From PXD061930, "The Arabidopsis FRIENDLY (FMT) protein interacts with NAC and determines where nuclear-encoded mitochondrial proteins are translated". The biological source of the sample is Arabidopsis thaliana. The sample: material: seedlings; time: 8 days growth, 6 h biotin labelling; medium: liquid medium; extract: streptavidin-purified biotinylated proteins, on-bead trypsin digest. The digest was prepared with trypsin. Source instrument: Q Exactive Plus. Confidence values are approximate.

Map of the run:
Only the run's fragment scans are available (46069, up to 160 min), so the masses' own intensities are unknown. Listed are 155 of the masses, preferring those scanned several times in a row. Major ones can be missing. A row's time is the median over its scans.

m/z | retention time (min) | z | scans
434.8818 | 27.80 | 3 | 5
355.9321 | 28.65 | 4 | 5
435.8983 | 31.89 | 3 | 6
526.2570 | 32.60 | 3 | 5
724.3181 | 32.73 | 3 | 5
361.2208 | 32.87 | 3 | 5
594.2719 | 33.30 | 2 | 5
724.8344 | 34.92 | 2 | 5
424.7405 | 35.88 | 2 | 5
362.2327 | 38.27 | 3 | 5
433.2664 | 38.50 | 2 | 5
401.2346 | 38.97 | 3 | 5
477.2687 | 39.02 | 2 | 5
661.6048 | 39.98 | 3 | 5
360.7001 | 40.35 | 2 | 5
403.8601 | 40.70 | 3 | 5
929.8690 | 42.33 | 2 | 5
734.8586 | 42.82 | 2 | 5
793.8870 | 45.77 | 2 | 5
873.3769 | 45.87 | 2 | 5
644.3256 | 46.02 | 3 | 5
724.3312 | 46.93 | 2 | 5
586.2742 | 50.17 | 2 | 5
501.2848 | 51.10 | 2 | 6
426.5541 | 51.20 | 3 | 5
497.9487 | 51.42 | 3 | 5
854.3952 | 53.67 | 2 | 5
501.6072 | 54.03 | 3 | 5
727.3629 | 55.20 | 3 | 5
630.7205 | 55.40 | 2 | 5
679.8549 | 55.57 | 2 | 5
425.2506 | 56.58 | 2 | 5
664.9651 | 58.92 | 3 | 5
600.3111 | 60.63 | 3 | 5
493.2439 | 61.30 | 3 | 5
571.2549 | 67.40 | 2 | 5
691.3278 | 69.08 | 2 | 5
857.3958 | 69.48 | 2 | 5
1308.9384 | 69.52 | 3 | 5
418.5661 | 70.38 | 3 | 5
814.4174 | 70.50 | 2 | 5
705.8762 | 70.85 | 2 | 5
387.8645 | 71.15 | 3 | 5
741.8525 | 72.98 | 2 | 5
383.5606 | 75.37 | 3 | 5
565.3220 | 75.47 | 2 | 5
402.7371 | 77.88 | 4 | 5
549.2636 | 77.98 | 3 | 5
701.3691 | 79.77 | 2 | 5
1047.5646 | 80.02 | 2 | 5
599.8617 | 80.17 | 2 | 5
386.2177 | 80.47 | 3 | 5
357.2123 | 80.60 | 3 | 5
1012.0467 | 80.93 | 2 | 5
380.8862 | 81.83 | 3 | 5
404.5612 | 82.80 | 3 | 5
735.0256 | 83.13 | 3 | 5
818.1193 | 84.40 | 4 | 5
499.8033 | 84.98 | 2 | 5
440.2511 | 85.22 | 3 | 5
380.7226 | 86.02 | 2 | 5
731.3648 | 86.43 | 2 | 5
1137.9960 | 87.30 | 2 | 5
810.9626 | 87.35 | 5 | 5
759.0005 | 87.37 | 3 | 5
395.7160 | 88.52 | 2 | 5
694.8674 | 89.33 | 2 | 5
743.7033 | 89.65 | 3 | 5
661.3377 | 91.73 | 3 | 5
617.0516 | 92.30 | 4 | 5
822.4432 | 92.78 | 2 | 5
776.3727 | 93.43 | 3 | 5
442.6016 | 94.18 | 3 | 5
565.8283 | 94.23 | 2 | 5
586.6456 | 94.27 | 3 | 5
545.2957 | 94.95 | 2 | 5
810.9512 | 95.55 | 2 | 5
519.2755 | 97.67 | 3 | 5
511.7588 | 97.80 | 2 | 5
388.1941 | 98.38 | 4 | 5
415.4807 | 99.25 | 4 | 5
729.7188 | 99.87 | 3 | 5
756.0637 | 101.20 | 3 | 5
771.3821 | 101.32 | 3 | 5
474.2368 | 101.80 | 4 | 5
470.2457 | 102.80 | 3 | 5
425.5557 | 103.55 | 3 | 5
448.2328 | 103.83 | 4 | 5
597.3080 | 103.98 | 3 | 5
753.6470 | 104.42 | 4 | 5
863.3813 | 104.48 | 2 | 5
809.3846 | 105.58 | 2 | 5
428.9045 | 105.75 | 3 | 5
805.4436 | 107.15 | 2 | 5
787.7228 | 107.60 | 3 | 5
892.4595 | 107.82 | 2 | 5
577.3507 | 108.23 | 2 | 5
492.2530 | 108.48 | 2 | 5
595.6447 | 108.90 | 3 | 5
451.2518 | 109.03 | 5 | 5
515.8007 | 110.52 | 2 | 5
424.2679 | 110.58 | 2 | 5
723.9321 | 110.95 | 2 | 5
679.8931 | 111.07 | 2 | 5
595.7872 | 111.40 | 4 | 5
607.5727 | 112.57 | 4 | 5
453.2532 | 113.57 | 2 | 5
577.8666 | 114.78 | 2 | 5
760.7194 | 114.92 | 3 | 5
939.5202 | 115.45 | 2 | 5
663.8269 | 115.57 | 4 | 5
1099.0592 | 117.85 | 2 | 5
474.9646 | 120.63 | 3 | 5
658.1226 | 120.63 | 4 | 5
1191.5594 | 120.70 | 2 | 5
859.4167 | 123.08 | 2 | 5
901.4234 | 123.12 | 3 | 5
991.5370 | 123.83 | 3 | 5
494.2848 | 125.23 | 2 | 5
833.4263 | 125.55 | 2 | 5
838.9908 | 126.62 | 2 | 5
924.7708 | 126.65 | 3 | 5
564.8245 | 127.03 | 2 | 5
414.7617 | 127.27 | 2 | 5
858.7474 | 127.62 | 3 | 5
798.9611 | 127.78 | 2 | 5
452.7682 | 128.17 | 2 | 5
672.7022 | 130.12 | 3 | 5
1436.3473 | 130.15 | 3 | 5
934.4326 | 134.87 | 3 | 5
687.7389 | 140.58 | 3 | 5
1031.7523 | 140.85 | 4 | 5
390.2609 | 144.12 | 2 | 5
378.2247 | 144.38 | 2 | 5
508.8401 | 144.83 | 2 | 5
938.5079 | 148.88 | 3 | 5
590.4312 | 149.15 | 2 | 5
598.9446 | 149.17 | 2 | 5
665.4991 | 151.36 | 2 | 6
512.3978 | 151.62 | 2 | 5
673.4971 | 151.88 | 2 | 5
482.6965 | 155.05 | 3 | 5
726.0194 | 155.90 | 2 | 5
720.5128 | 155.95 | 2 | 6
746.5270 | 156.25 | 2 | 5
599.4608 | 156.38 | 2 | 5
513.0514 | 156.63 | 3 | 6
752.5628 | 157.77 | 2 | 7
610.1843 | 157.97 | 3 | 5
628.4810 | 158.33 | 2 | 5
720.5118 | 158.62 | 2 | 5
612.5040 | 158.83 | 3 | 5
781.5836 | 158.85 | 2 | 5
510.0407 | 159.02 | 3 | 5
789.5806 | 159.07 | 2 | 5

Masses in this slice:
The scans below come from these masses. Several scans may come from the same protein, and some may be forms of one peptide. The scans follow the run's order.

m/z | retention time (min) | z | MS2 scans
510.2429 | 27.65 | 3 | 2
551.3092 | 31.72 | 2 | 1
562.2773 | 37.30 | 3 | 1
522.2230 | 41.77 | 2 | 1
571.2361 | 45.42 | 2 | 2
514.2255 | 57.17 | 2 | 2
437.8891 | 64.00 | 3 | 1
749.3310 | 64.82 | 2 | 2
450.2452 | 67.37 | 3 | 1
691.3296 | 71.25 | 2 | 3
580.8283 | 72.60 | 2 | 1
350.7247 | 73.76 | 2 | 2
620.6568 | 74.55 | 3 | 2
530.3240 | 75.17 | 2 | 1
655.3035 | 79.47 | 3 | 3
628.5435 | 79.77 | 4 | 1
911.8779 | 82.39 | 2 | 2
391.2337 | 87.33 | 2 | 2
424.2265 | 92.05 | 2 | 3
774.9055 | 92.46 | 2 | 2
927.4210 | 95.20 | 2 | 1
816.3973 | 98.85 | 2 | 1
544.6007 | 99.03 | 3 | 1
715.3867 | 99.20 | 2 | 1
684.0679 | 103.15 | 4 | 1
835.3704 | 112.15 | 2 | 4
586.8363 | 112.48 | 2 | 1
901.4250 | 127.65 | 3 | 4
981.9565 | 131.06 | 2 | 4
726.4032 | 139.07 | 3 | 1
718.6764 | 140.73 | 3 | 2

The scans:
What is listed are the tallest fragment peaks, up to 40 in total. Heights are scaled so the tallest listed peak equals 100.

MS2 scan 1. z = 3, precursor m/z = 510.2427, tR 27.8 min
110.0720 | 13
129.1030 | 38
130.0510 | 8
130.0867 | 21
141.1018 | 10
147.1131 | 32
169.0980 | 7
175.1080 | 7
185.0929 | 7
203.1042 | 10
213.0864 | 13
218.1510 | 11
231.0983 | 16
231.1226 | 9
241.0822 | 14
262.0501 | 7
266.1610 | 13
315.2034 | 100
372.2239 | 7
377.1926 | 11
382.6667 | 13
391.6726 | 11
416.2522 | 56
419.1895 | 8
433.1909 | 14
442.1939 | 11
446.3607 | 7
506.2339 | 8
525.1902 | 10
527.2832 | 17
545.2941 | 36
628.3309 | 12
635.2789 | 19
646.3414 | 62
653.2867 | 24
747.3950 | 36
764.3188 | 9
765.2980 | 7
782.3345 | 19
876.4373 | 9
Candidate sequences: {"KHEEEETTETPAK": 0.99}
From: Probable nucleolar protein 5-2 (NOP5-2, Q9MAB3)
Peak assignments:
110.0720  immonium H
129.1030  y1-H2O
130.0867  y1-NH3
141.1018  int. PA-CO
147.1131  y1
169.0980  int. PA
175.1080  int. TT-CO
185.0929  int. TT-H2O
203.1042  int. TT
213.0864  int. ET-H2O
218.1510  y2
231.0983  int. ET
266.1610  b2
315.2034  y3
377.1926  b3-H2O
382.6667  b6-H2O++
391.6726  b6++
416.2522  y4
433.1909  b7-H2O++
442.1939  b7++
506.2339  b4-H2O
527.2832  y5-H2O
545.2941  y5
628.3309  y6-H2O
635.2789  b5-H2O
646.3414  y6
653.2867  b5
747.3950  y7
764.3188  b6-H2O
765.2980  b6-NH3
782.3345  b6
876.4373  y8

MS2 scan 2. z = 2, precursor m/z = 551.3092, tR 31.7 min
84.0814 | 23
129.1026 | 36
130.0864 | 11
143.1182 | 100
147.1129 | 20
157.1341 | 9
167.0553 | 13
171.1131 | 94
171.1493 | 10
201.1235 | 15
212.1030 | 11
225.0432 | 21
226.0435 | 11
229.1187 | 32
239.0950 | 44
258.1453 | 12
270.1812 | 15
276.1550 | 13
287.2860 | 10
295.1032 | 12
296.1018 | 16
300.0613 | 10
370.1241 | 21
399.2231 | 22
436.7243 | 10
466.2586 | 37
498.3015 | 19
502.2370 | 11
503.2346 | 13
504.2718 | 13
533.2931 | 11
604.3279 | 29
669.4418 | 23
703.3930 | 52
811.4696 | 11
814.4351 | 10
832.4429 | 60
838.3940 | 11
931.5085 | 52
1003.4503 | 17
Candidate sequences: {"AVVEVAKEEK": 0.99}
From: Probable nucleolar protein 5-2 (NOP5-2, Q9MAB3)
Peak assignments:
84.0814  immonium K-NH3
129.1026  y1-H2O
130.0864  y1-NH3
143.1182  a2
147.1129  y1
171.1131  b2
201.1235  int. VE-CO
229.1187  int. VE
258.1453  y2-H2O
270.1812  b3
276.1550  y2
399.2231  b4
466.2586  y8++
533.2931  y4
604.3279  y5
703.3930  y6
814.4351  y7-H2O
832.4429  y7
931.5085  y8

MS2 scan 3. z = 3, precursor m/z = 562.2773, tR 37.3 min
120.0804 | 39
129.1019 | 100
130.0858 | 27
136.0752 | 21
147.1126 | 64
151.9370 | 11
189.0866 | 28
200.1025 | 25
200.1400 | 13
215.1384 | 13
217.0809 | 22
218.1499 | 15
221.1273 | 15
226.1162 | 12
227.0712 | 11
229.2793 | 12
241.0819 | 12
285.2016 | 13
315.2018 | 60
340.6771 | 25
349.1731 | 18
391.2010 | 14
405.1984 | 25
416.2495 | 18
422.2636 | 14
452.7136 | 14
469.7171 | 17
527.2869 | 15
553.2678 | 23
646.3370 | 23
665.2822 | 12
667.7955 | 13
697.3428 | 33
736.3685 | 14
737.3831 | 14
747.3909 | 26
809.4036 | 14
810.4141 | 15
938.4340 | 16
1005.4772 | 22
Compared with scan 1, the neutral mass is about 156.10 Da heavier. The peaks in common include that scan's y1, y2, y3, y4, y6 and y7. Moved by the same mass, divided by the ion's charge: that scan's b2 to 422.2636 (b3 here), b5 to 809.4036 (b6 here), b6 to 938.4340 (b7 here), b6++ to 469.7171 (b7++ here).
Candidate sequences: {"RKHEEEETTETPAK": 0.99}
From: Probable nucleolar protein 5-2 (NOP5-2, Q9MAB3)
Peak assignments:
129.1019  y1-H2O
130.0858  y1-NH3
147.1126  y1
200.1400  y2-H2O
218.1499  y2
285.2016  b2
315.2018  y3
340.6771  b5++
405.1984  b6++
416.2495  y4
422.2636  b3
469.7171  b7++
527.2869  y5-H2O
646.3370  y6
747.3909  y7
809.4036  b6
938.4340  b7
1005.4772  y9

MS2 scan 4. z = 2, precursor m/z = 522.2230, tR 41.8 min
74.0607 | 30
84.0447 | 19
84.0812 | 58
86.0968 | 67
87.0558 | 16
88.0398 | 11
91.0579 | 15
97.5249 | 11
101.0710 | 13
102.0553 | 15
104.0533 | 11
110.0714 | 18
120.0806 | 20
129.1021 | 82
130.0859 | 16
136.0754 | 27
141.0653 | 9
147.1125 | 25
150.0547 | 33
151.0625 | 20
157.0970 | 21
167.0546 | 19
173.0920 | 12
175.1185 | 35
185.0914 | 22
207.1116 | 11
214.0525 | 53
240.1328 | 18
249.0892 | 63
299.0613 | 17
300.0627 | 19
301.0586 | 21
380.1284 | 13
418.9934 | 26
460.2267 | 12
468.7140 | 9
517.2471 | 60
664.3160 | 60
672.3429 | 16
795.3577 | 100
Candidate sequences: {"TM(ox)MFGGNNR": 0.99}
From: Probable ADP-ribosylation factor GTPase-activating protein AGD9 (AGD9, Q9FIQ0) (or a close relative)
Peak assignments:
74.0607  a1
87.0558  immonium N
104.0533  immonium M
120.0806  immonium F
175.1185  y1
185.0914  b2-CH4SO
249.0892  b2
380.1284  b3
460.2267  y4
517.2471  y5
664.3160  y6
795.3577  y7

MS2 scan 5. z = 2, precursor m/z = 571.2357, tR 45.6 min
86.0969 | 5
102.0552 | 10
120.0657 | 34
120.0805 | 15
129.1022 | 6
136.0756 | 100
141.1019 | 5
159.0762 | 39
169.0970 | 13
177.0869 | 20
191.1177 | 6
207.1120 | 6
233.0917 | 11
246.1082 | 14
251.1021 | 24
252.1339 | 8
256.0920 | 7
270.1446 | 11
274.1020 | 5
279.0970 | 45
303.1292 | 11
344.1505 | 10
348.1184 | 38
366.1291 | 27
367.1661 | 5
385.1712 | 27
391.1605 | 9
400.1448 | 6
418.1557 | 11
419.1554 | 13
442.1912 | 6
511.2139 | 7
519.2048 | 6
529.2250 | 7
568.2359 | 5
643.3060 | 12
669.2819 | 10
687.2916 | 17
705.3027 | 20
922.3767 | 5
Candidate sequences: {"YDSAPATDGSGT": 0.90}
From: Streptavidin (P22629, Streptomyces avidinii), a common contaminant
Peak assignments:
102.0552  y1-H2O
120.0657  y1
136.0756  immonium Y
141.1019  int. AP-CO
159.0762  y2-H2O
169.0970  int. AP
177.0869  y2
246.1082  y3-H2O
251.1021  a2
252.1339  int. PAT-H2O
256.0920  int. DSA-H2O
270.1446  int. PAT
274.1020  int. DSA
279.0970  b2
303.1292  y4-H2O
348.1184  b3-H2O
366.1291  b3
385.1712  int. PATD
418.1557  y5-H2O
419.1554  b4-H2O
442.1912  int. PATDG
519.2048  y6-H2O
529.2250  int. PATDGS
687.2916  y8-H2O
705.3027  y8

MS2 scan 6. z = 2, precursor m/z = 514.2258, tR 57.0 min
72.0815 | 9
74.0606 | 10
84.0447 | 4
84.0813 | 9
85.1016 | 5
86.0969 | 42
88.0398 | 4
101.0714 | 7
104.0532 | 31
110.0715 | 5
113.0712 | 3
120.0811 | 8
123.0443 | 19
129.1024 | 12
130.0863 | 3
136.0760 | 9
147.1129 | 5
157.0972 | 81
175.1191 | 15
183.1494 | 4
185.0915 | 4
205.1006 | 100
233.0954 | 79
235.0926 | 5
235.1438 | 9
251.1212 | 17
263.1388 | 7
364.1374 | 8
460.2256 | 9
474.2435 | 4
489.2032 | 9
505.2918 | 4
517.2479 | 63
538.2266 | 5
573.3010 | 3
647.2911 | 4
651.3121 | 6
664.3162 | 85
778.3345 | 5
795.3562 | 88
Against scan 4, the neutral mass is about 15.99 Da lighter. The peaks in common include that scan's y1, y4, y5, y6 and y7. Moved by the same mass: scan 4's b2 to 233.0954, b3 to 364.1374.
Candidate sequences: {"TMMFGGNNR": 0.99}
From: Probable ADP-ribosylation factor GTPase-activating protein AGD9 (AGD9, Q9FIQ0) (or a close relative)
Peak assignments:
74.0606  a1
104.0532  immonium M
120.0811  immonium F
175.1191  y1
205.1006  a2
233.0954  b2
364.1374  b3
460.2256  y4
517.2479  y5
647.2911  y6-NH3
664.3162  y6
778.3345  y7-NH3
795.3562  y7

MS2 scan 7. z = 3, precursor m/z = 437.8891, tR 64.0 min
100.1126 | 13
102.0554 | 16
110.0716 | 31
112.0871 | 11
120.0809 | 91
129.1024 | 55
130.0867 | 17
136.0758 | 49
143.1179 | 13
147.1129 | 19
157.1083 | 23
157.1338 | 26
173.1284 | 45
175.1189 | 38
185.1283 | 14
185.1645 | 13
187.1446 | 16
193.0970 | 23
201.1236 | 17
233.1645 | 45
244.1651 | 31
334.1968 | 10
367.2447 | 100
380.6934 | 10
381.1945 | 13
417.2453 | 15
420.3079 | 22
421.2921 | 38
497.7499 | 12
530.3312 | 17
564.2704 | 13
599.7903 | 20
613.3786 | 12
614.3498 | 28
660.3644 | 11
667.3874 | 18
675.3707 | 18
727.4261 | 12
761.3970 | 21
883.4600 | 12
Candidate sequences: {"IADESEHLLER": 0.99}
From: UDP-glycosyltransferase 72E1 (UGT72E1, Q94A84)
Peak assignments:
102.0554  immonium E
110.0716  immonium H
112.0871  immonium R-NH3
157.1083  y1-H2O
157.1338  a2
175.1189  y1
185.1283  b2
334.1968  y5++
417.2453  y3
497.7499  y8-H2O++
530.3312  y4
564.2704  y9++
599.7903  y10++
667.3874  y5
883.4600  y7

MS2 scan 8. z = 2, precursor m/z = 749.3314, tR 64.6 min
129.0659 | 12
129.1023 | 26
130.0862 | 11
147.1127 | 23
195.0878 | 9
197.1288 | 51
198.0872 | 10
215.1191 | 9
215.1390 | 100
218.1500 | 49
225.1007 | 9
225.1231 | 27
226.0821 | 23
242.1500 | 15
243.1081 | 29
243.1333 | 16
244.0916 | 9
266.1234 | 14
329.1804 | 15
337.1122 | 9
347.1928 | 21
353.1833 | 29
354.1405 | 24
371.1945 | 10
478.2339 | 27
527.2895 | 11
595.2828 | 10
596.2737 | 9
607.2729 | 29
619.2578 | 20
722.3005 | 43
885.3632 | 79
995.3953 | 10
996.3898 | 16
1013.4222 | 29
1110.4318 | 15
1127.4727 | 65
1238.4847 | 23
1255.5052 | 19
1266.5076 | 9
Candidate sequences: {"EIQNQYDEMEAK": 0.99}
From: Nucleosome assembly protein 1;2 (NAP1;2, Q9ZUP3)
Peak assignments:
129.1023  y1-H2O
130.0862  y1-NH3
147.1127  y1
215.1390  a2
218.1500  y2
225.1231  b2-H2O
242.1500  int. IQ
243.1081  int. QN
243.1333  b2
329.1804  y3-H2O
347.1928  y3
353.1833  b3-H2O
371.1945  b3
478.2339  y4
595.2828  b5-H2O
596.2737  b5-NH3
607.2729  y5
619.2578  y10-H2O++
722.3005  y6
885.3632  y7
996.3898  y8-NH3
1013.4222  y8
1110.4318  y9-NH3
1127.4727  y9
1238.4847  y10-NH3

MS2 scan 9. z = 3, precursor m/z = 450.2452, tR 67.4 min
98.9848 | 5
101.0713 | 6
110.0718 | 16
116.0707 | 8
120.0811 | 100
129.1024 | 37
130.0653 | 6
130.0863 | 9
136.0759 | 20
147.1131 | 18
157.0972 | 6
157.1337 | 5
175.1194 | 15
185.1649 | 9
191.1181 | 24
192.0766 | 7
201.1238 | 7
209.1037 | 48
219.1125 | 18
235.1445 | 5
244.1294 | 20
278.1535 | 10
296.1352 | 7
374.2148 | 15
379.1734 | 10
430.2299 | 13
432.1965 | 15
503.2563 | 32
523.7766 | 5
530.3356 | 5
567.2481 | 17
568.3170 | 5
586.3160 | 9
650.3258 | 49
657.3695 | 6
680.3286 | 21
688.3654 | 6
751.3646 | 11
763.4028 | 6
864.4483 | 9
Candidate sequences: {"IDKQTLFEQAR": 0.99}
From: Uncharacterized protein (At2g41960, A0A178VTC6)
Peak assignments:
101.0713  immonium Q
120.0811  immonium F
175.1194  y1
201.1238  a2
374.2148  y3
503.2563  y4
568.3170  b5-H2O
586.3160  b5
650.3258  y5
763.4028  y6
864.4483  y7

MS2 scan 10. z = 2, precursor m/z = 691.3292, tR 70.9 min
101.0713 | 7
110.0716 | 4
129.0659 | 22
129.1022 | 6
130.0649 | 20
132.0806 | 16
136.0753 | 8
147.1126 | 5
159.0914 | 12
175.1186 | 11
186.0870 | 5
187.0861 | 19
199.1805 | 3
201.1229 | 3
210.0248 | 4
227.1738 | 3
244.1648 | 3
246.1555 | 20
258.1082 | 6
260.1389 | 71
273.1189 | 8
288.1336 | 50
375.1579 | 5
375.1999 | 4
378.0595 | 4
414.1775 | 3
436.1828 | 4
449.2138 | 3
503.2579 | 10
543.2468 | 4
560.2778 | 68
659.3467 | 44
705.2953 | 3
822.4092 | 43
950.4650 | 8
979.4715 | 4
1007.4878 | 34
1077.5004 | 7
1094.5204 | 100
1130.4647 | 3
Candidate sequences: {"TWSGQYVGGAEAR": 0.99}
From: Streptavidin (P22629, Streptomyces avidinii), a common contaminant
Peak assignments:
101.0713  immonium Q
129.0659  int. GA
136.0753  immonium Y
159.0914  immonium W
175.1186  y1
186.0870  int. GQ
246.1555  y2
258.1082  int. GAE
260.1389  a2
273.1189  int. SGQ
288.1336  b2
375.1999  y3
414.1775  b4-H2O
436.1828  int. SGQY
503.2579  y5
543.2468  y6-NH3
560.2778  y6
659.3467  y7
705.2953  b6-H2O
822.4092  y8
950.4650  y9
1007.4878  y10
1077.5004  y11-NH3
1094.5204  y11

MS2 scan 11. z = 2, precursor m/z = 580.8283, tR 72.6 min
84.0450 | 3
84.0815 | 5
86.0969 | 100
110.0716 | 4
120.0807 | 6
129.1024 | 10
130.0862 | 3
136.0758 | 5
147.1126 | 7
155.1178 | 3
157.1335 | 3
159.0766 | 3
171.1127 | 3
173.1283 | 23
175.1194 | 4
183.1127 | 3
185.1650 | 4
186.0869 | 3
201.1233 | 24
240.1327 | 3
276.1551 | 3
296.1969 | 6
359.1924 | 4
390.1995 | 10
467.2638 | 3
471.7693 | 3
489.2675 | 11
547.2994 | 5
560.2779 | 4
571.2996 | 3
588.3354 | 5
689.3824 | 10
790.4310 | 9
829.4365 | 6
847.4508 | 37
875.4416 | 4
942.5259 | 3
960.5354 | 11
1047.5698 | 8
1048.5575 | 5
Candidate sequences: {"LSIGTTVVNEK": 0.99}
From: RRM domain-containing protein (AXX17_At1g61970, A0A178WJ97)
Peak assignments:
84.0450  immonium E-H2O
84.0815  immonium K-NH3
86.0969  immonium L/I
129.1024  y1-H2O
130.0862  y1-NH3
147.1126  y1
159.0766  int. GT
171.1127  int. IG
173.1283  a2
183.1127  b2-H2O
201.1233  b2
276.1551  y2
296.1969  b3-H2O
359.1924  int. SIGT
390.1995  y3
471.7693  y9-H2O++
489.2675  y4
588.3354  y5
689.3824  y6
790.4310  y7
829.4365  y8-H2O
847.4508  y8
942.5259  y9-H2O
960.5354  y9
1047.5698  y10

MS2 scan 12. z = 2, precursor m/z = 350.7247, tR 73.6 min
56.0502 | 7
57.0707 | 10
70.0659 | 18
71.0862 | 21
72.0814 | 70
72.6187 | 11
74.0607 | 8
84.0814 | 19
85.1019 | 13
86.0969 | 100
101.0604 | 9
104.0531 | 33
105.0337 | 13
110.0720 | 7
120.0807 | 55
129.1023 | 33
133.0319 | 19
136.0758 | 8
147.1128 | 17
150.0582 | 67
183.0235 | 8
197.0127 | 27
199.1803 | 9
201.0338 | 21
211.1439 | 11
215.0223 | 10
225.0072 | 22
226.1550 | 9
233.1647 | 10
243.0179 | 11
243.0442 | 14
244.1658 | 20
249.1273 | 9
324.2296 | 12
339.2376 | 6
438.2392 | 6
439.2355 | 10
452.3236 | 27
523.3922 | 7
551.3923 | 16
Candidate sequences: no confident match

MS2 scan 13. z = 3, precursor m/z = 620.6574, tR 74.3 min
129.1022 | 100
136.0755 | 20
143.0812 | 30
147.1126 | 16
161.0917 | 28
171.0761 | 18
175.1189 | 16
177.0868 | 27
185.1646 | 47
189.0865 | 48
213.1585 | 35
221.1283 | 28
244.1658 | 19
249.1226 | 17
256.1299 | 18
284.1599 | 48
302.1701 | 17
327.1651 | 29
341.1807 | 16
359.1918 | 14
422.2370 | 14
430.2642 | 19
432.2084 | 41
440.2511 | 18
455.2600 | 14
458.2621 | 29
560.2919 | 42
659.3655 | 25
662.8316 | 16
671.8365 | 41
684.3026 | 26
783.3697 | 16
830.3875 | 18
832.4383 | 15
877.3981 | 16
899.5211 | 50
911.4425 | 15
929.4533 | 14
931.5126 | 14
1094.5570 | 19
Compared with scan 2, the neutral mass is about 758.35 Da heavier. The peaks in common include scan 2's y1, y7 and y8. Shifted by that mass: that scan's b2 to 929.4533 (b9 here).
Candidate sequences: {"KAEAETEAVVEVAKEEK": 0.90}
From: Probable nucleolar protein 5-2 (NOP5-2, Q9MAB3)
Peak assignments:
129.1022  y1-H2O
147.1126  y1
256.1299  b5-H2O++
830.3875  b8
832.4383  y7
911.4425  b9-H2O
929.4533  b9
931.5126  y8

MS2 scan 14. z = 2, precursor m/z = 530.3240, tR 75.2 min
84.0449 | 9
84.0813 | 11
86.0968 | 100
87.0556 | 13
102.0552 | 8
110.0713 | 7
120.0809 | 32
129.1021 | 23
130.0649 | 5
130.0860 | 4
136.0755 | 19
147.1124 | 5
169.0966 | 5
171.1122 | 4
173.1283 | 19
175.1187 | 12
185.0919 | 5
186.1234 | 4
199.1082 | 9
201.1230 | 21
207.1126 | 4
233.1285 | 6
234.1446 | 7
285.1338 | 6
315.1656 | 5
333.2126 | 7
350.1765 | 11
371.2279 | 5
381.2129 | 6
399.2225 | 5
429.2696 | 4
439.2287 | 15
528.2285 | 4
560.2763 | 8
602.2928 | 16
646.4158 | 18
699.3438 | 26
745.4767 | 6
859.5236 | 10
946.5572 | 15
Candidate sequences: {"ISNVSLIVSK": 0.99}
From: RRM domain-containing protein (AXX17_At1g61970, A0A178WJ97)
Peak assignments:
84.0813  immonium K-NH3
86.0968  immonium L/I
87.0556  immonium N
129.1021  y1-H2O
130.0860  y1-NH3
147.1124  y1
173.1283  a2
201.1230  b2
234.1446  y2
315.1656  b3
333.2126  y3
429.2696  y4-NH3
646.4158  y6
745.4767  y7
859.5236  y8
946.5572  y9

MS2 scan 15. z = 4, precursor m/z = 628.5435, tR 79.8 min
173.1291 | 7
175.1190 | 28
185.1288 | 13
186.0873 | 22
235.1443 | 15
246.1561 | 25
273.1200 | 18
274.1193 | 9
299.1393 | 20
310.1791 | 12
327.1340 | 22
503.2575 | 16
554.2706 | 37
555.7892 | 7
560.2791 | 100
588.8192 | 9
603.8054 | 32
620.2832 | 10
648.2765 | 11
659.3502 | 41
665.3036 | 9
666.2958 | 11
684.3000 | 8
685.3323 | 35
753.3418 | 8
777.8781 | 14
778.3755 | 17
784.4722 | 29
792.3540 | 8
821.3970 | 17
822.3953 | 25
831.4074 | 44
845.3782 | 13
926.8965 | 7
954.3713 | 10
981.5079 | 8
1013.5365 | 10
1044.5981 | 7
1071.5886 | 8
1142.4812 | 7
Candidate sequences: {"N(deam)NYRNAHSATTWSGQYVGGAEAR": 0.50, "NN(deam)YRNAHSATTWSGQYVGGAEAR": 0.25, "NNYRN(deam)AHSATTWSGQYVGGAEAR": 0.15, "something unlisted": 0.10}
The doubt is over which residue is modified.
From: Streptavidin (P22629, Streptomyces avidinii), a common contaminant
Peak assignments (top candidate):
175.1190  y1
186.0873  int. GGA
246.1561  y2
273.1200  int. SGQ
503.2575  y5
560.2791  y6
659.3502  y7
845.3782  b15++
926.8965  b16++

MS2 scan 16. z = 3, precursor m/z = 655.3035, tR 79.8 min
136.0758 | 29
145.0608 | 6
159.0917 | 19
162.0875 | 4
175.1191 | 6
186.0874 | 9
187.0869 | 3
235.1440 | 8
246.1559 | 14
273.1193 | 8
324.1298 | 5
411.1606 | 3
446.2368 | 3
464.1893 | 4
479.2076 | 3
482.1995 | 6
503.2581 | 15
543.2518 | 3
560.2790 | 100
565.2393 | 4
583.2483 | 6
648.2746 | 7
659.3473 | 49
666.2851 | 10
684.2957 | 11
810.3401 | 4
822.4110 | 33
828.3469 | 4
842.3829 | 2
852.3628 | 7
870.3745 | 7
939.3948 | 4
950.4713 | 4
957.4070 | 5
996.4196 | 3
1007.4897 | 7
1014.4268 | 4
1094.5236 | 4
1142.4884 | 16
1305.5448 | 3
Compared with scan 10, the neutral mass is about 582.24 Da heavier. The peaks in common include scan 10's y2, y5, y6, y7, y8, y9, y10 and y11. Moved by the same mass: scan 10's b2 to 870.3745 (b8 here).
Candidate sequences: {"N(deam)AHSATTWSGQYVGGAEAR": 0.95}
From: Streptavidin (P22629, Streptomyces avidinii), a common contaminant
Peak assignments:
136.0758  immonium Y
145.0608  int. SG
159.0917  immonium W
175.1191  y1
186.0874  int. GQ
246.1559  y2
273.1193  int. SGQ
324.1298  b3
411.1606  b4
446.2368  y4
464.1893  b5-H2O
479.2076  b9++
482.1995  b5
503.2581  y5
543.2518  y6-NH3
560.2790  y6
565.2393  b6-H2O
583.2483  b6
659.3473  y7
666.2851  b7-H2O
684.2957  b7
822.4110  y8
842.3829  a8
852.3628  b8-H2O
870.3745  b8
939.3948  b9-H2O
950.4713  y9
957.4070  b9
996.4196  b10-H2O
1007.4897  y10
1014.4268  b10
1094.5236  y11
1142.4884  b11
1305.5448  b12

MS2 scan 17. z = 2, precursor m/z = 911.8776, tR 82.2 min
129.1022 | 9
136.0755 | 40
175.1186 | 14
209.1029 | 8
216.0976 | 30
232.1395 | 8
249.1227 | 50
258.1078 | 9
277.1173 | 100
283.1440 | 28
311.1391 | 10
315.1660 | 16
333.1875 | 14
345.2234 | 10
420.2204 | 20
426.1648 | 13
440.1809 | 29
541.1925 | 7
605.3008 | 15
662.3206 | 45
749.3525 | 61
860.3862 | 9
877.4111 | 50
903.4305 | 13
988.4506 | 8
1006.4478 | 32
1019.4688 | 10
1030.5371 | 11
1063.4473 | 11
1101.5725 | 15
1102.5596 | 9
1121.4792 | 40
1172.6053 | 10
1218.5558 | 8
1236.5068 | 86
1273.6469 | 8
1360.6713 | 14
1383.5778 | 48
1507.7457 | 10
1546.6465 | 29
Candidate sequences: {"FEYFDDEQSGGQSGTR": 0.99}
From: Probable ADP-ribosylation factor GTPase-activating protein AGD9 (AGD9, Q9FIQ0)
Peak assignments:
136.0755  immonium Y
175.1186  y1
216.0976  int. QS
249.1227  a2
258.1078  int. EQ
277.1173  b2
283.1440  int. YF-CO
311.1391  int. YF
333.1875  y3
420.2204  y4
426.1648  int. YFD
440.1809  b3
541.1925  int. YFDD
605.3008  y6
662.3206  y7
749.3525  y8
860.3862  y9-NH3
877.4111  y9
988.4506  y10-H2O
1006.4478  y10
1121.4792  y11
1236.5068  y12
1383.5778  y13
1546.6465  y14

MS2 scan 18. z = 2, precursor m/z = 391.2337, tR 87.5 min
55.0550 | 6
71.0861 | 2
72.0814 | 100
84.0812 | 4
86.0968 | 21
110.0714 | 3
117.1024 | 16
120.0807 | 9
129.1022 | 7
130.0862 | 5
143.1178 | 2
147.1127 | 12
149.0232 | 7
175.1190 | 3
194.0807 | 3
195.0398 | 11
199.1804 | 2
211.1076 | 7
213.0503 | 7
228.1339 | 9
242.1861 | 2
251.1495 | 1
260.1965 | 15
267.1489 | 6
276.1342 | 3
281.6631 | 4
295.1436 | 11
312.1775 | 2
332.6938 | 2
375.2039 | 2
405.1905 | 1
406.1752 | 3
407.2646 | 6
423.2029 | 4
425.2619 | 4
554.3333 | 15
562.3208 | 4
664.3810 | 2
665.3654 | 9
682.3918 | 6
Candidate sequences: {"AVGFLFK": 0.55, "AVGFFLK": 0.10, "VAGFLFK": 0.05, "something unlisted": 0.30}
The order of two neighbouring residues is in doubt.
From: NADH-ubiquinone oxidoreductase chain 2 (ND2, O05000), if the peptide is right
Peak assignments (top candidate):
72.0814  immonium V
84.0812  immonium K-NH3
86.0968  immonium L/I
120.0807  immonium F
129.1022  y1-H2O
130.0862  y1-NH3
143.1178  a2
147.1127  y1
228.1339  b3
375.2039  b4
407.2646  y3
554.3333  y4

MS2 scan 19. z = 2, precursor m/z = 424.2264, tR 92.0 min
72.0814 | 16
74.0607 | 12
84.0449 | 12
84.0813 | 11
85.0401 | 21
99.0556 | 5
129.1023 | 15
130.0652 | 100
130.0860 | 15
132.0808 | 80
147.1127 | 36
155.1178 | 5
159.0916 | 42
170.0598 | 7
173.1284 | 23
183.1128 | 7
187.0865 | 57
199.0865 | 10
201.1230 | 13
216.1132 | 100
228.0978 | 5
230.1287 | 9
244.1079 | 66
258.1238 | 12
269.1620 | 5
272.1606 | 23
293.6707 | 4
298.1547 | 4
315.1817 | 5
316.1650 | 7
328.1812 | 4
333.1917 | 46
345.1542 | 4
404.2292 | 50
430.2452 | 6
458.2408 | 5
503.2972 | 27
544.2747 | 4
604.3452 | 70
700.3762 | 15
Candidate sequences: {"GWTVAWK": 0.99}
From: Streptavidin (P22629, Streptomyces avidinii), a common contaminant
Peak assignments:
72.0814  immonium V
74.0607  immonium T
84.0813  immonium K-NH3
129.1023  y1-H2O
130.0860  y1-NH3
147.1127  y1
159.0916  immonium W
173.1284  int. TV-CO
183.1128  int. TV-H2O
201.1230  int. TV
216.1132  a2
230.1287  int. AW-CO
244.1079  b2
258.1238  int. AW
272.1606  int. TVA
293.6707  y5-H2O++
315.1817  y2-H2O
316.1650  y2-NH3
333.1917  y2
345.1542  b3
404.2292  y3
458.2408  int. WTVA
503.2972  y4
604.3452  y5

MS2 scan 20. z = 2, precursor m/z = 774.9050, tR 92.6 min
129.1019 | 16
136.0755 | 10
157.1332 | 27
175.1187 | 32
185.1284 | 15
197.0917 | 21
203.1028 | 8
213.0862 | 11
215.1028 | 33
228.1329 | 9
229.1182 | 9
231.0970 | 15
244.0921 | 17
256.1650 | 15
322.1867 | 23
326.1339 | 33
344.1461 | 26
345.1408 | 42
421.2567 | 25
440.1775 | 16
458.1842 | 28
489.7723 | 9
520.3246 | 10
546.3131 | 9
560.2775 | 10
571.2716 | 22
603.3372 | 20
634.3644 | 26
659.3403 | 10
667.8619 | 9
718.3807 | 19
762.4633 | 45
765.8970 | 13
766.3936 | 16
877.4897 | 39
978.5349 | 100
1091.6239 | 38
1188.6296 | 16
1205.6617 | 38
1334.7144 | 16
Candidate sequences: {"(ac)-ATENLTDKNVVFR": 0.99}
From: Probable ADP-ribosylation factor GTPase-activating protein AGD9 (AGD9, Q9FIQ0)
Peak assignments:
175.1187  y1
197.0917  b2-H2O
203.1028  int. TE-CO
213.0862  int. TE-H2O
215.1028  b2
228.1329  int. NL
231.0970  int. TE
244.0921  int. EN
322.1867  y2
326.1339  b3-H2O
344.1461  b3
345.1408  int. TEN
421.2567  y3
440.1775  b4-H2O
458.1842  b4
489.7723  y8++
520.3246  y4
546.3131  y9++
571.2716  b5
603.3372  y10++
634.3644  y5
659.3403  y11-NH3++
667.8619  y11++
718.3807  y12++
762.4633  y6
765.8970  precursor-H2O++
766.3936  precursor-NH3++
877.4897  y7
978.5349  y8
1091.6239  y9
1188.6296  y10-NH3
1205.6617  y10
1334.7144  y11

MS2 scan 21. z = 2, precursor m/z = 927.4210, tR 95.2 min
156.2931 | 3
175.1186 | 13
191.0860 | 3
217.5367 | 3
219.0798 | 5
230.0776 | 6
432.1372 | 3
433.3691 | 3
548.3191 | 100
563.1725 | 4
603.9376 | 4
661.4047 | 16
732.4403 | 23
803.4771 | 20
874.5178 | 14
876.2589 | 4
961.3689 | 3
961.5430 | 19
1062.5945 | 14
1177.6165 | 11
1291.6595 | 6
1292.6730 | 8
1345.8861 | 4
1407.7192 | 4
Candidate sequences: {"MSDNDNDTSAAAIPYIR": 0.99}
From: Protein ECERIFERUM 2 (CER2, Q39048)
Peak assignments:
175.1186  y1
191.0860  a2
219.0798  b2
230.0776  int. DN
432.1372  int. SDND
548.3191  y4
563.1725  b5
661.4047  y5
732.4403  y6
803.4771  y7
874.5178  y8
876.2589  b8-NH3
961.5430  y9
1062.5945  y10
1177.6165  y11
1291.6595  y12
1292.6730  y12 M+1

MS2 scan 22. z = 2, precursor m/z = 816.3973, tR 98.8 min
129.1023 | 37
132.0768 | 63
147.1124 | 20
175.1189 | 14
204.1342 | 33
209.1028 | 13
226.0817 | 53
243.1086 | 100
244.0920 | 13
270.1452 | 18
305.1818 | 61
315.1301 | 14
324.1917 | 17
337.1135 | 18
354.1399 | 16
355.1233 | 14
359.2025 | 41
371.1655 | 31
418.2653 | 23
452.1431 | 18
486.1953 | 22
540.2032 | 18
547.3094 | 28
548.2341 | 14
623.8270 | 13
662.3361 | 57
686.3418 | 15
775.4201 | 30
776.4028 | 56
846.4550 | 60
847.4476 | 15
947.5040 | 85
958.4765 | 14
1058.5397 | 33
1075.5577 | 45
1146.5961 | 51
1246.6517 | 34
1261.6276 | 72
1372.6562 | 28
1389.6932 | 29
Candidate sequences: {"NQQDAQTAIDEITGK": 0.99}
From: Oligouridylate-binding protein 1B (UBP1B, Q9LQI9)
Peak assignments:
129.1023  y1-H2O
147.1124  y1
204.1342  y2
226.0817  b2-NH3
243.1086  b2
244.0920  int. QD
305.1818  y3
315.1301  int. QDA
354.1399  b3-NH3
371.1655  b3
418.2653  y4
486.1953  b4
540.2032  b5-NH3
547.3094  y5
662.3361  y6
686.3418  y13-H2O++
775.4201  y7
846.4550  y8
947.5040  y9
1058.5397  y10-NH3
1075.5577  y10
1146.5961  y11
1261.6276  y12
1372.6562  y13-NH3
1389.6932  y13

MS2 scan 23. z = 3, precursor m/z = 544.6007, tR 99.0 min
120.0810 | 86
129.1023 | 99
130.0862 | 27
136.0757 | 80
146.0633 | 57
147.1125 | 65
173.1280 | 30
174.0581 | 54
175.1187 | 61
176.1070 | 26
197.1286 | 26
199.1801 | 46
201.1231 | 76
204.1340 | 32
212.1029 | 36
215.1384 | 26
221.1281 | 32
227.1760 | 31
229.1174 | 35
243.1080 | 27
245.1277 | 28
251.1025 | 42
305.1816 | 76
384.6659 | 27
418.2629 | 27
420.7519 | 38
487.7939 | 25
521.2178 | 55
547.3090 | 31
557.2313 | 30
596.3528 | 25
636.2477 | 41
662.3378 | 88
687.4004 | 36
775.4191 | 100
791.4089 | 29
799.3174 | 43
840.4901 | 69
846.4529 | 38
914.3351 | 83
Same neutral mass as scan 22, in a different charge state and at about the same time. Shared peaks include that scan's y1, y2, y3, y4, y5, y6, y7 and y8.
Candidate sequences: {"NQQDAQTAIDEITGK": 0.99}
From: Oligouridylate-binding protein 1B (UBP1B, Q9LQI9)
Peak assignments:
129.1023  y1-H2O
130.0862  y1-NH3
147.1125  y1
201.1231  y4-NH3++
204.1340  y2
243.1080  b2
305.1816  y3
418.2629  y4
547.3090  y5
557.2313  b5
662.3378  y6
775.4191  y7
846.4529  y8

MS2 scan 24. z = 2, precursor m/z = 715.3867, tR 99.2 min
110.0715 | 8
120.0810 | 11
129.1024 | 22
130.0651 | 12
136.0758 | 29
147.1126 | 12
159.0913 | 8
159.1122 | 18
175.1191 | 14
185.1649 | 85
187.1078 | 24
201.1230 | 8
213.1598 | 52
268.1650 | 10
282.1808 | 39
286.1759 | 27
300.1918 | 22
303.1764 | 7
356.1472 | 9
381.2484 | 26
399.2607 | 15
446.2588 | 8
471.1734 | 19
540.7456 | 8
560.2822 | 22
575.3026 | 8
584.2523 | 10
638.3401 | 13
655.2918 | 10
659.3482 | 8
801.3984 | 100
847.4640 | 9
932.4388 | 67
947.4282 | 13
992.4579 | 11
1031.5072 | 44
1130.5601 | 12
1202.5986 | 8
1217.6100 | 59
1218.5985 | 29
Candidate sequences: {"IVSVVMPEEDLAK": 0.99}
From: Protein ECERIFERUM 2 (CER2, Q39048)
Peak assignments:
129.1024  y1-H2O
147.1126  y1
159.1122  int. VS-CO
185.1649  a2
187.1078  int. VS
201.1230  y2-NH3
213.1598  b2
268.1650  int. VSV-H2O
282.1808  b3-H2O
286.1759  int. VSV
300.1918  b3
356.1472  int. PEE
381.2484  b4-H2O
399.2607  b4
446.2588  y4
471.1734  int. PEED
575.3026  y5
584.2523  int. PEEDL
655.2918  int. PEEDLA
801.3984  y7
932.4388  y8
1031.5072  y9
1217.6100  y11

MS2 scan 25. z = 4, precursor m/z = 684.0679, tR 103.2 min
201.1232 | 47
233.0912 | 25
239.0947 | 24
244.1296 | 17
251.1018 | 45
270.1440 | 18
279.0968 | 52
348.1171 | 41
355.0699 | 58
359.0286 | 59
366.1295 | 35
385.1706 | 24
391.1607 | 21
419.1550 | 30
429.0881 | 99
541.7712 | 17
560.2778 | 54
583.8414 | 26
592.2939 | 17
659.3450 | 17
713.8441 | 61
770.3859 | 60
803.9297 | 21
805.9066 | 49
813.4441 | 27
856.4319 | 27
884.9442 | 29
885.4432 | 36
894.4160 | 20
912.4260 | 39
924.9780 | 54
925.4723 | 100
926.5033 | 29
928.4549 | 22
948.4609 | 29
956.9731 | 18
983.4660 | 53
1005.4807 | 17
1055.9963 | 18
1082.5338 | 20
Candidate sequences: {"YDSAPATDGSGTALGWTVAW(diox)KNNYR": 0.85, "something unlisted": 0.15}
From: Streptavidin (P22629, Streptomyces avidinii), a common contaminant
Peak assignments:
201.1232  int. TV
251.1018  a2
270.1440  int. PAT
279.0968  b2
348.1171  b3-H2O
366.1295  b3
385.1706  int. PATD
419.1550  b4-H2O
541.7712  y8++
592.2939  y9++
713.8441  y11++
770.3859  y12++
805.9066  y13++
856.4319  y14++
884.9442  y15++
885.4432  y15++ M+1
912.4260  y6
928.4549  y16++
948.4609  y17-NH3++
956.9731  y17++
983.4660  y7
1005.4807  y18-H2O++
1055.9963  y19-H2O++
1082.5338  y8

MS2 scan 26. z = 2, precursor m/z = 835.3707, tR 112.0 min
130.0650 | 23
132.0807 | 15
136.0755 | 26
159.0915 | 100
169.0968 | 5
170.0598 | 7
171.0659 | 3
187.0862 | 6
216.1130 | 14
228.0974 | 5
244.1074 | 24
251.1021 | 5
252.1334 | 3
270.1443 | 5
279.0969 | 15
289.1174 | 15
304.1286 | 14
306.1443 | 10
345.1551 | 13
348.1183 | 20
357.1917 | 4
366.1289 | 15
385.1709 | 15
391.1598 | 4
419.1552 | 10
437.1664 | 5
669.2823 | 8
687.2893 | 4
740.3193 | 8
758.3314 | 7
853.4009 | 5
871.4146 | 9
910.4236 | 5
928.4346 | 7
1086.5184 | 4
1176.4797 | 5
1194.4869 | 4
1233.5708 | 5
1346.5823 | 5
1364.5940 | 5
Compared with scan 5, this peptide measures about 528.27 Da heavier. Recurring here: scan 5's b2 and b3. Shifted by that mass: that scan's y8 to 1233.5708 (y13 here).
Candidate sequences: {"YDSAPATDGSGTALGWT": 0.90}
From: Streptavidin (P22629, Streptomyces avidinii), a common contaminant
Peak assignments:
136.0755  immonium Y
159.0915  immonium W
169.0968  int. AP
216.1130  int. GW-CO
244.1074  int. GW
251.1021  a2
252.1334  int. PAT-H2O
270.1443  int. PAT
279.0969  b2
306.1443  y2
345.1551  y3-H2O
348.1183  b3-H2O
357.1917  int. LGW
366.1289  b3
385.1709  int. PATD
419.1552  b4-H2O
437.1664  b4
1176.4797  b13-H2O
1194.4869  b13
1233.5708  y13
1346.5823  b15-H2O
1364.5940  b15

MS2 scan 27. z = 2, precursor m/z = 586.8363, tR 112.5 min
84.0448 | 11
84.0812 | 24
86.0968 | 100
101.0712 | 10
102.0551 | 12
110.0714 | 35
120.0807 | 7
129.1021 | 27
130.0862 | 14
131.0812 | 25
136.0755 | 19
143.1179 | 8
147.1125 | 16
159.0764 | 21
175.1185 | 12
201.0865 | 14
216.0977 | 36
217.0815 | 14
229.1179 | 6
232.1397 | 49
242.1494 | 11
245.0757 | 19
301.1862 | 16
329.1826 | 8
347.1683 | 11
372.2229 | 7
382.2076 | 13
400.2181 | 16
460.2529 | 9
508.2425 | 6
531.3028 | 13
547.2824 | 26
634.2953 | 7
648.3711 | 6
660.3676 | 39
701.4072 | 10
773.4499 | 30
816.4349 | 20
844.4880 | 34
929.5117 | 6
Candidate sequences: {"SAGLAILSLN(deam)GR": 0.99}
From: Oligouridylate-binding protein 1B (UBP1B, Q9LQI9)
Peak assignments:
86.0968  immonium L/I
131.0812  a2
159.0764  b2
175.1185  y1
216.0977  b3
229.1179  int. LN(deam)
232.1397  y2
242.1494  int. AGL
301.1862  a4
329.1826  b4
347.1683  y3
372.2229  a5
382.2076  b5-H2O
400.2181  b5
460.2529  y4
547.2824  y5
660.3676  y6
773.4499  y7
844.4880  y8

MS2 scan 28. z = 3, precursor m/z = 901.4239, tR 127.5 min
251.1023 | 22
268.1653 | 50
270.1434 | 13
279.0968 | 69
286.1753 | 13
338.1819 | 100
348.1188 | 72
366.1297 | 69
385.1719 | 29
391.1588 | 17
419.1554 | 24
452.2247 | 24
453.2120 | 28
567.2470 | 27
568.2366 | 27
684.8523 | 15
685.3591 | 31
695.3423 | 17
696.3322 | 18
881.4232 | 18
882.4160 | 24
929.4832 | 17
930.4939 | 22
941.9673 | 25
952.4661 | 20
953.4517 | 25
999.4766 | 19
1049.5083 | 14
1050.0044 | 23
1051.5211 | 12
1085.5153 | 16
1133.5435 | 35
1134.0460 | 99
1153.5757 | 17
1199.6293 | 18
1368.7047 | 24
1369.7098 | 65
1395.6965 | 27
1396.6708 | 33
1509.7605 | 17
Relative to scan 25, the neutral mass is about 30.99 Da lighter. Recurring here: scan 25's b2 and b3. Shifted by that mass: that scan's y6 to 881.4232, y7 to 952.4661, y8 to 1051.5211.
Candidate sequences: {"YDSAPATDGSGTALGWTVAWKNN(deam)YR": 0.75, "YDSAPATDGSGTALGWTVAWKN(deam)NYR": 0.25}
The doubt is over which residue is modified.
From: Streptavidin (P22629, Streptomyces avidinii), a common contaminant
Peak assignments (top candidate):
251.1023  a2
268.1653  int. TAL-H2O
270.1434  int. PAT
279.0968  b2
286.1753  int. TAL
338.1819  y2
348.1188  b3-H2O
366.1297  b3
385.1719  int. PATD
419.1554  b4-H2O
453.2120  y3
567.2470  y4
695.3423  y5
881.4232  y6
952.4661  y7
1049.5083  y19++
1050.0044  y19++ M+1
1051.5211  y8
1133.5435  y21++
1395.6965  y11

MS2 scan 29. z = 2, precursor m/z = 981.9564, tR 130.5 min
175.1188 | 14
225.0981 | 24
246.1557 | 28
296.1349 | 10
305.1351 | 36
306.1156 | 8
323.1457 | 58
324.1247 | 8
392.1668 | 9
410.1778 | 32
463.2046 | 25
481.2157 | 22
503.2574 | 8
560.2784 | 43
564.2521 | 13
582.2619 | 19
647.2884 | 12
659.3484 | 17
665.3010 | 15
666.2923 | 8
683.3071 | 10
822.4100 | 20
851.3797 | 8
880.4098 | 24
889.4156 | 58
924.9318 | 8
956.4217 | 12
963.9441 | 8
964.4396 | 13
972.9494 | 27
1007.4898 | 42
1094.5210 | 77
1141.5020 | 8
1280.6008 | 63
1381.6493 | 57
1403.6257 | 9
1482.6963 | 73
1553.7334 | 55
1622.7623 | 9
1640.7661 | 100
Relative to scan 16, this peptide measures about 0.99 Da lighter. Shared peaks include scan 16's y1, y2, y5, y6, y7, y8, y10 and y11. Moved by the same mass: that scan's b3 to 323.1457, b4 to 410.1778, b5 to 481.2157, b6 to 582.2619, b7 to 683.3071.
Candidate sequences: {"NAHSATTWSGQYVGGAEAR": 0.99}
From: Streptavidin (P22629, Streptomyces avidinii), a common contaminant
Peak assignments:
175.1188  y1
225.0981  int. HS
246.1557  y2
296.1349  int. AHS
305.1351  b3-H2O
306.1156  b3-NH3
323.1457  b3
392.1668  b4-H2O
410.1778  b4
463.2046  b5-H2O
481.2157  b5
503.2574  y5
560.2784  y6
564.2521  b6-H2O
582.2619  b6
659.3484  y7
665.3010  b7-H2O
683.3071  b7
822.4100  y8
851.3797  b8-H2O
880.4098  y17-H2O++
889.4156  y17++
924.9318  y18++
956.4217  b9
972.9494  precursor-H2O++
1007.4898  y10
1094.5210  y11
1141.5020  b11
1280.6008  y12
1381.6493  y13
1403.6257  b13
1482.6963  y14
1553.7334  y15
1622.7623  y16-H2O
1640.7661  y16

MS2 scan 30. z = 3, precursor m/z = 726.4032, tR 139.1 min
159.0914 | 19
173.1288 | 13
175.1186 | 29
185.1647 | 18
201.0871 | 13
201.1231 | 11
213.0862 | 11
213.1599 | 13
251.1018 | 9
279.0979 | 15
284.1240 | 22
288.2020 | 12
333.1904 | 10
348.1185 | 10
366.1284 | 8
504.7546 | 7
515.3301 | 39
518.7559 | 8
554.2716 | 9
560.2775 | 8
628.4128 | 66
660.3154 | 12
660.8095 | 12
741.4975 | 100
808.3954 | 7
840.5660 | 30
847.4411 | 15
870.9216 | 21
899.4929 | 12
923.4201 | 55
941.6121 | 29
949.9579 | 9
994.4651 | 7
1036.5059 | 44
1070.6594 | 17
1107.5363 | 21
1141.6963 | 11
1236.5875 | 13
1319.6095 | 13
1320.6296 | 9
Candidate sequences: {"LVTGHNADDIAETVLLNILR": 0.99}
From: Cytoplasmic tRNA 2-thiolation protein 1 (NCS6, O64862)
Peak assignments:
173.1288  int. VT-CO
175.1186  y1
185.1647  a2
201.0871  int. AE
201.1231  int. VT
213.1599  b2
288.2020  y2
515.3301  y4
518.7559  b10++
554.2716  b11++
628.4128  y5
660.3154  b13-H2O++
660.8095  b13-NH3++
741.4975  y6
808.3954  b8
840.5660  y7
923.4201  b9
941.6121  y8
1036.5059  b10
1070.6594  y9
1107.5363  b11
1141.6963  y10
1236.5875  b12
1319.6095  b13-H2O

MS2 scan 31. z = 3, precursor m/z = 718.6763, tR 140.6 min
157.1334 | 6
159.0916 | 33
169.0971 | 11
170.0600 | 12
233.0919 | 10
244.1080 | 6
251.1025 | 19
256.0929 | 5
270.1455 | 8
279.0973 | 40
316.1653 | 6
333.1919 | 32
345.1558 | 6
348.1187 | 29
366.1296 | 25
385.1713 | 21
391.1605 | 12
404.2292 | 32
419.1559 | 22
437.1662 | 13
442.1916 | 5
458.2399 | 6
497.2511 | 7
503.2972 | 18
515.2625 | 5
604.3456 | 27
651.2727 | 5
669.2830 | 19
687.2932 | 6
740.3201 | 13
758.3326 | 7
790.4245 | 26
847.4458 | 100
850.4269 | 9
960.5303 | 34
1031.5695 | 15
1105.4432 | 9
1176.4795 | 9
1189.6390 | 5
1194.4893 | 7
Compared with scan 26, the neutral mass is about 484.28 Da heavier. Shared peaks include scan 26's b2, b3, b4 and b13. Moved by the same mass: that scan's y2 to 790.4245 (y6 here).
Candidate sequences: {"YDSAPATDGSGTALGWTVAWK": 0.99}
From: Streptavidin (P22629, Streptomyces avidinii), a common contaminant
Peak assignments:
159.0916  immonium W
169.0971  int. AP
244.1080  int. GW
251.1025  a2
270.1455  int. PAT
279.0973  b2
316.1653  y2-NH3
333.1919  y2
345.1558  int. GWT
348.1187  b3-H2O
366.1296  b3
385.1713  int. PATD
404.2292  y3
419.1559  b4-H2O
437.1662  b4
442.1916  int. PATDG
458.2399  int. LGWT
503.2972  y4
604.3456  y5
790.4245  y6
847.4458  y7
850.4269  y17-H2O++
960.5303  y8
1031.5695  y9
1105.4432  b12-H2O
1176.4795  b13-H2O
1189.6390  y11
1194.4893  b13

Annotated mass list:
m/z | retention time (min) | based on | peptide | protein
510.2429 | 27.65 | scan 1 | KHEEEETTETPAK | NOP5-2
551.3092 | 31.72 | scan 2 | AVVEVAKEEK | NOP5-2
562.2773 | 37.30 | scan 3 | RKHEEEETTETPAK | NOP5-2
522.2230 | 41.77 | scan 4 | TM(ox)MFGGNNR | AGD9 (or a close relative)
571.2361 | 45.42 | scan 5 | YDSAPATDGSGT | Streptavidin (P22629) of Streptomyces avidinii, a contaminant
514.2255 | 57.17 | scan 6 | TMMFGGNNR | AGD9 (or a close relative)
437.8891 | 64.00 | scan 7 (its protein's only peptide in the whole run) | IADESEHLLER | UGT72E1 (rests on one peptide)
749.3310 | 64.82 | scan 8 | EIQNQYDEMEAK | NAP1;2
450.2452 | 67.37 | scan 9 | IDKQTLFEQAR | Uncharacterized protein (A0A178VTC6)
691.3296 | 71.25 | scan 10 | TWSGQYVGGAEAR | Streptavidin (P22629) of Streptomyces avidinii, a contaminant
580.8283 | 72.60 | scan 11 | LSIGTTVVNEK | RRM domain-containing protein (A0A178WJ97)
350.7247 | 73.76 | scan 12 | not assigned | -
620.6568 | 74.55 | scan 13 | KAEAETEAVVEVAKEEK | NOP5-2
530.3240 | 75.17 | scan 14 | ISNVSLIVSK | RRM domain-containing protein (A0A178WJ97)
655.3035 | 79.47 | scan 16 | N(deam)AHSATTWSGQYVGGAEAR | Streptavidin (P22629) of Streptomyces avidinii, a contaminant
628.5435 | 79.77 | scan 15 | N(deam)NYRNAHSATTWSGQYVGGAEAR (site uncertain) | Streptavidin (P22629) of Streptomyces avidinii, a contaminant
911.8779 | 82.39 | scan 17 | FEYFDDEQSGGQSGTR | AGD9
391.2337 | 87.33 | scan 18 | AVGFLFK (uncertain) | ND2, if the peptide is right
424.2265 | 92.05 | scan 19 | GWTVAWK | Streptavidin (P22629) of Streptomyces avidinii, a contaminant
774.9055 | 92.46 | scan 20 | (ac)-ATENLTDKNVVFR | AGD9
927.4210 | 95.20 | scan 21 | MSDNDNDTSAAAIPYIR | CER2
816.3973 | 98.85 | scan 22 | NQQDAQTAIDEITGK | UBP1B
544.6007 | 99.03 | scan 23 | NQQDAQTAIDEITGK | UBP1B
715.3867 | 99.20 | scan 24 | IVSVVMPEEDLAK | CER2
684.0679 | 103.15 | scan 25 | YDSAPATDGSGTALGWTVAW(diox)KNNYR | Streptavidin (P22629) of Streptomyces avidinii, a contaminant
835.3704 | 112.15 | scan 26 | YDSAPATDGSGTALGWT | Streptavidin (P22629) of Streptomyces avidinii, a contaminant
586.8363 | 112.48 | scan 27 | SAGLAILSLN(deam)GR | UBP1B
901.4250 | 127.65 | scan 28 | YDSAPATDGSGTALGWTVAWKNN(deam)YR (site uncertain) | Streptavidin (P22629) of Streptomyces avidinii, a contaminant
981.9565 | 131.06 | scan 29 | NAHSATTWSGQYVGGAEAR | Streptavidin (P22629) of Streptomyces avidinii, a contaminant
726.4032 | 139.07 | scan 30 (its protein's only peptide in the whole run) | LVTGHNADDIAETVLLNILR | NCS6 (rests on one peptide)
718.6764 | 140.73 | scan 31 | YDSAPATDGSGTALGWTVAWK | Streptavidin (P22629) of Streptomyces avidinii, a contaminant

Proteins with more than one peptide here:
- Scans 1, 2, 3 and 13: 4 peptides of Probable nucleolar protein 5-2 (NOP5-2, Q9MAB3). These scans cover residues 484-500 and 507-520 of its 533 residues.
- Scans 4, 6, 17 and 20: 3 peptides of Probable ADP-ribosylation factor GTPase-activating protein AGD9 (AGD9, Q9FIQ0). These scans cover residues 2-14, 77-85 and 241-256 of its 402 residues. 1 of the peptides could also come from a close relative.
- Scans 5, 10, 15, 16, 19, 25, 26, 28, 29 and 31: 8 peptides of Streptavidin (P22629, Streptomyces avidinii), a common contaminant. These scans cover residues 84-127 of its 183 residues.
- Scans 11 and 14: 2 peptides of RRM domain-containing protein (AXX17_At1g61970, A0A178WJ97). These scans cover residues 34-43 and 181-191 of its 280 residues.
- Scans 21 and 24: 2 peptides of Protein ECERIFERUM 2 (CER2, Q39048). These scans cover residues 80-96 and 399-411 of its 421 residues.
- Scans 22, 23 and 27: 2 peptides of Oligouridylate-binding protein 1B (UBP1B, Q9LQI9). These scans cover residues 103-114 and 189-203 of its 419 residues.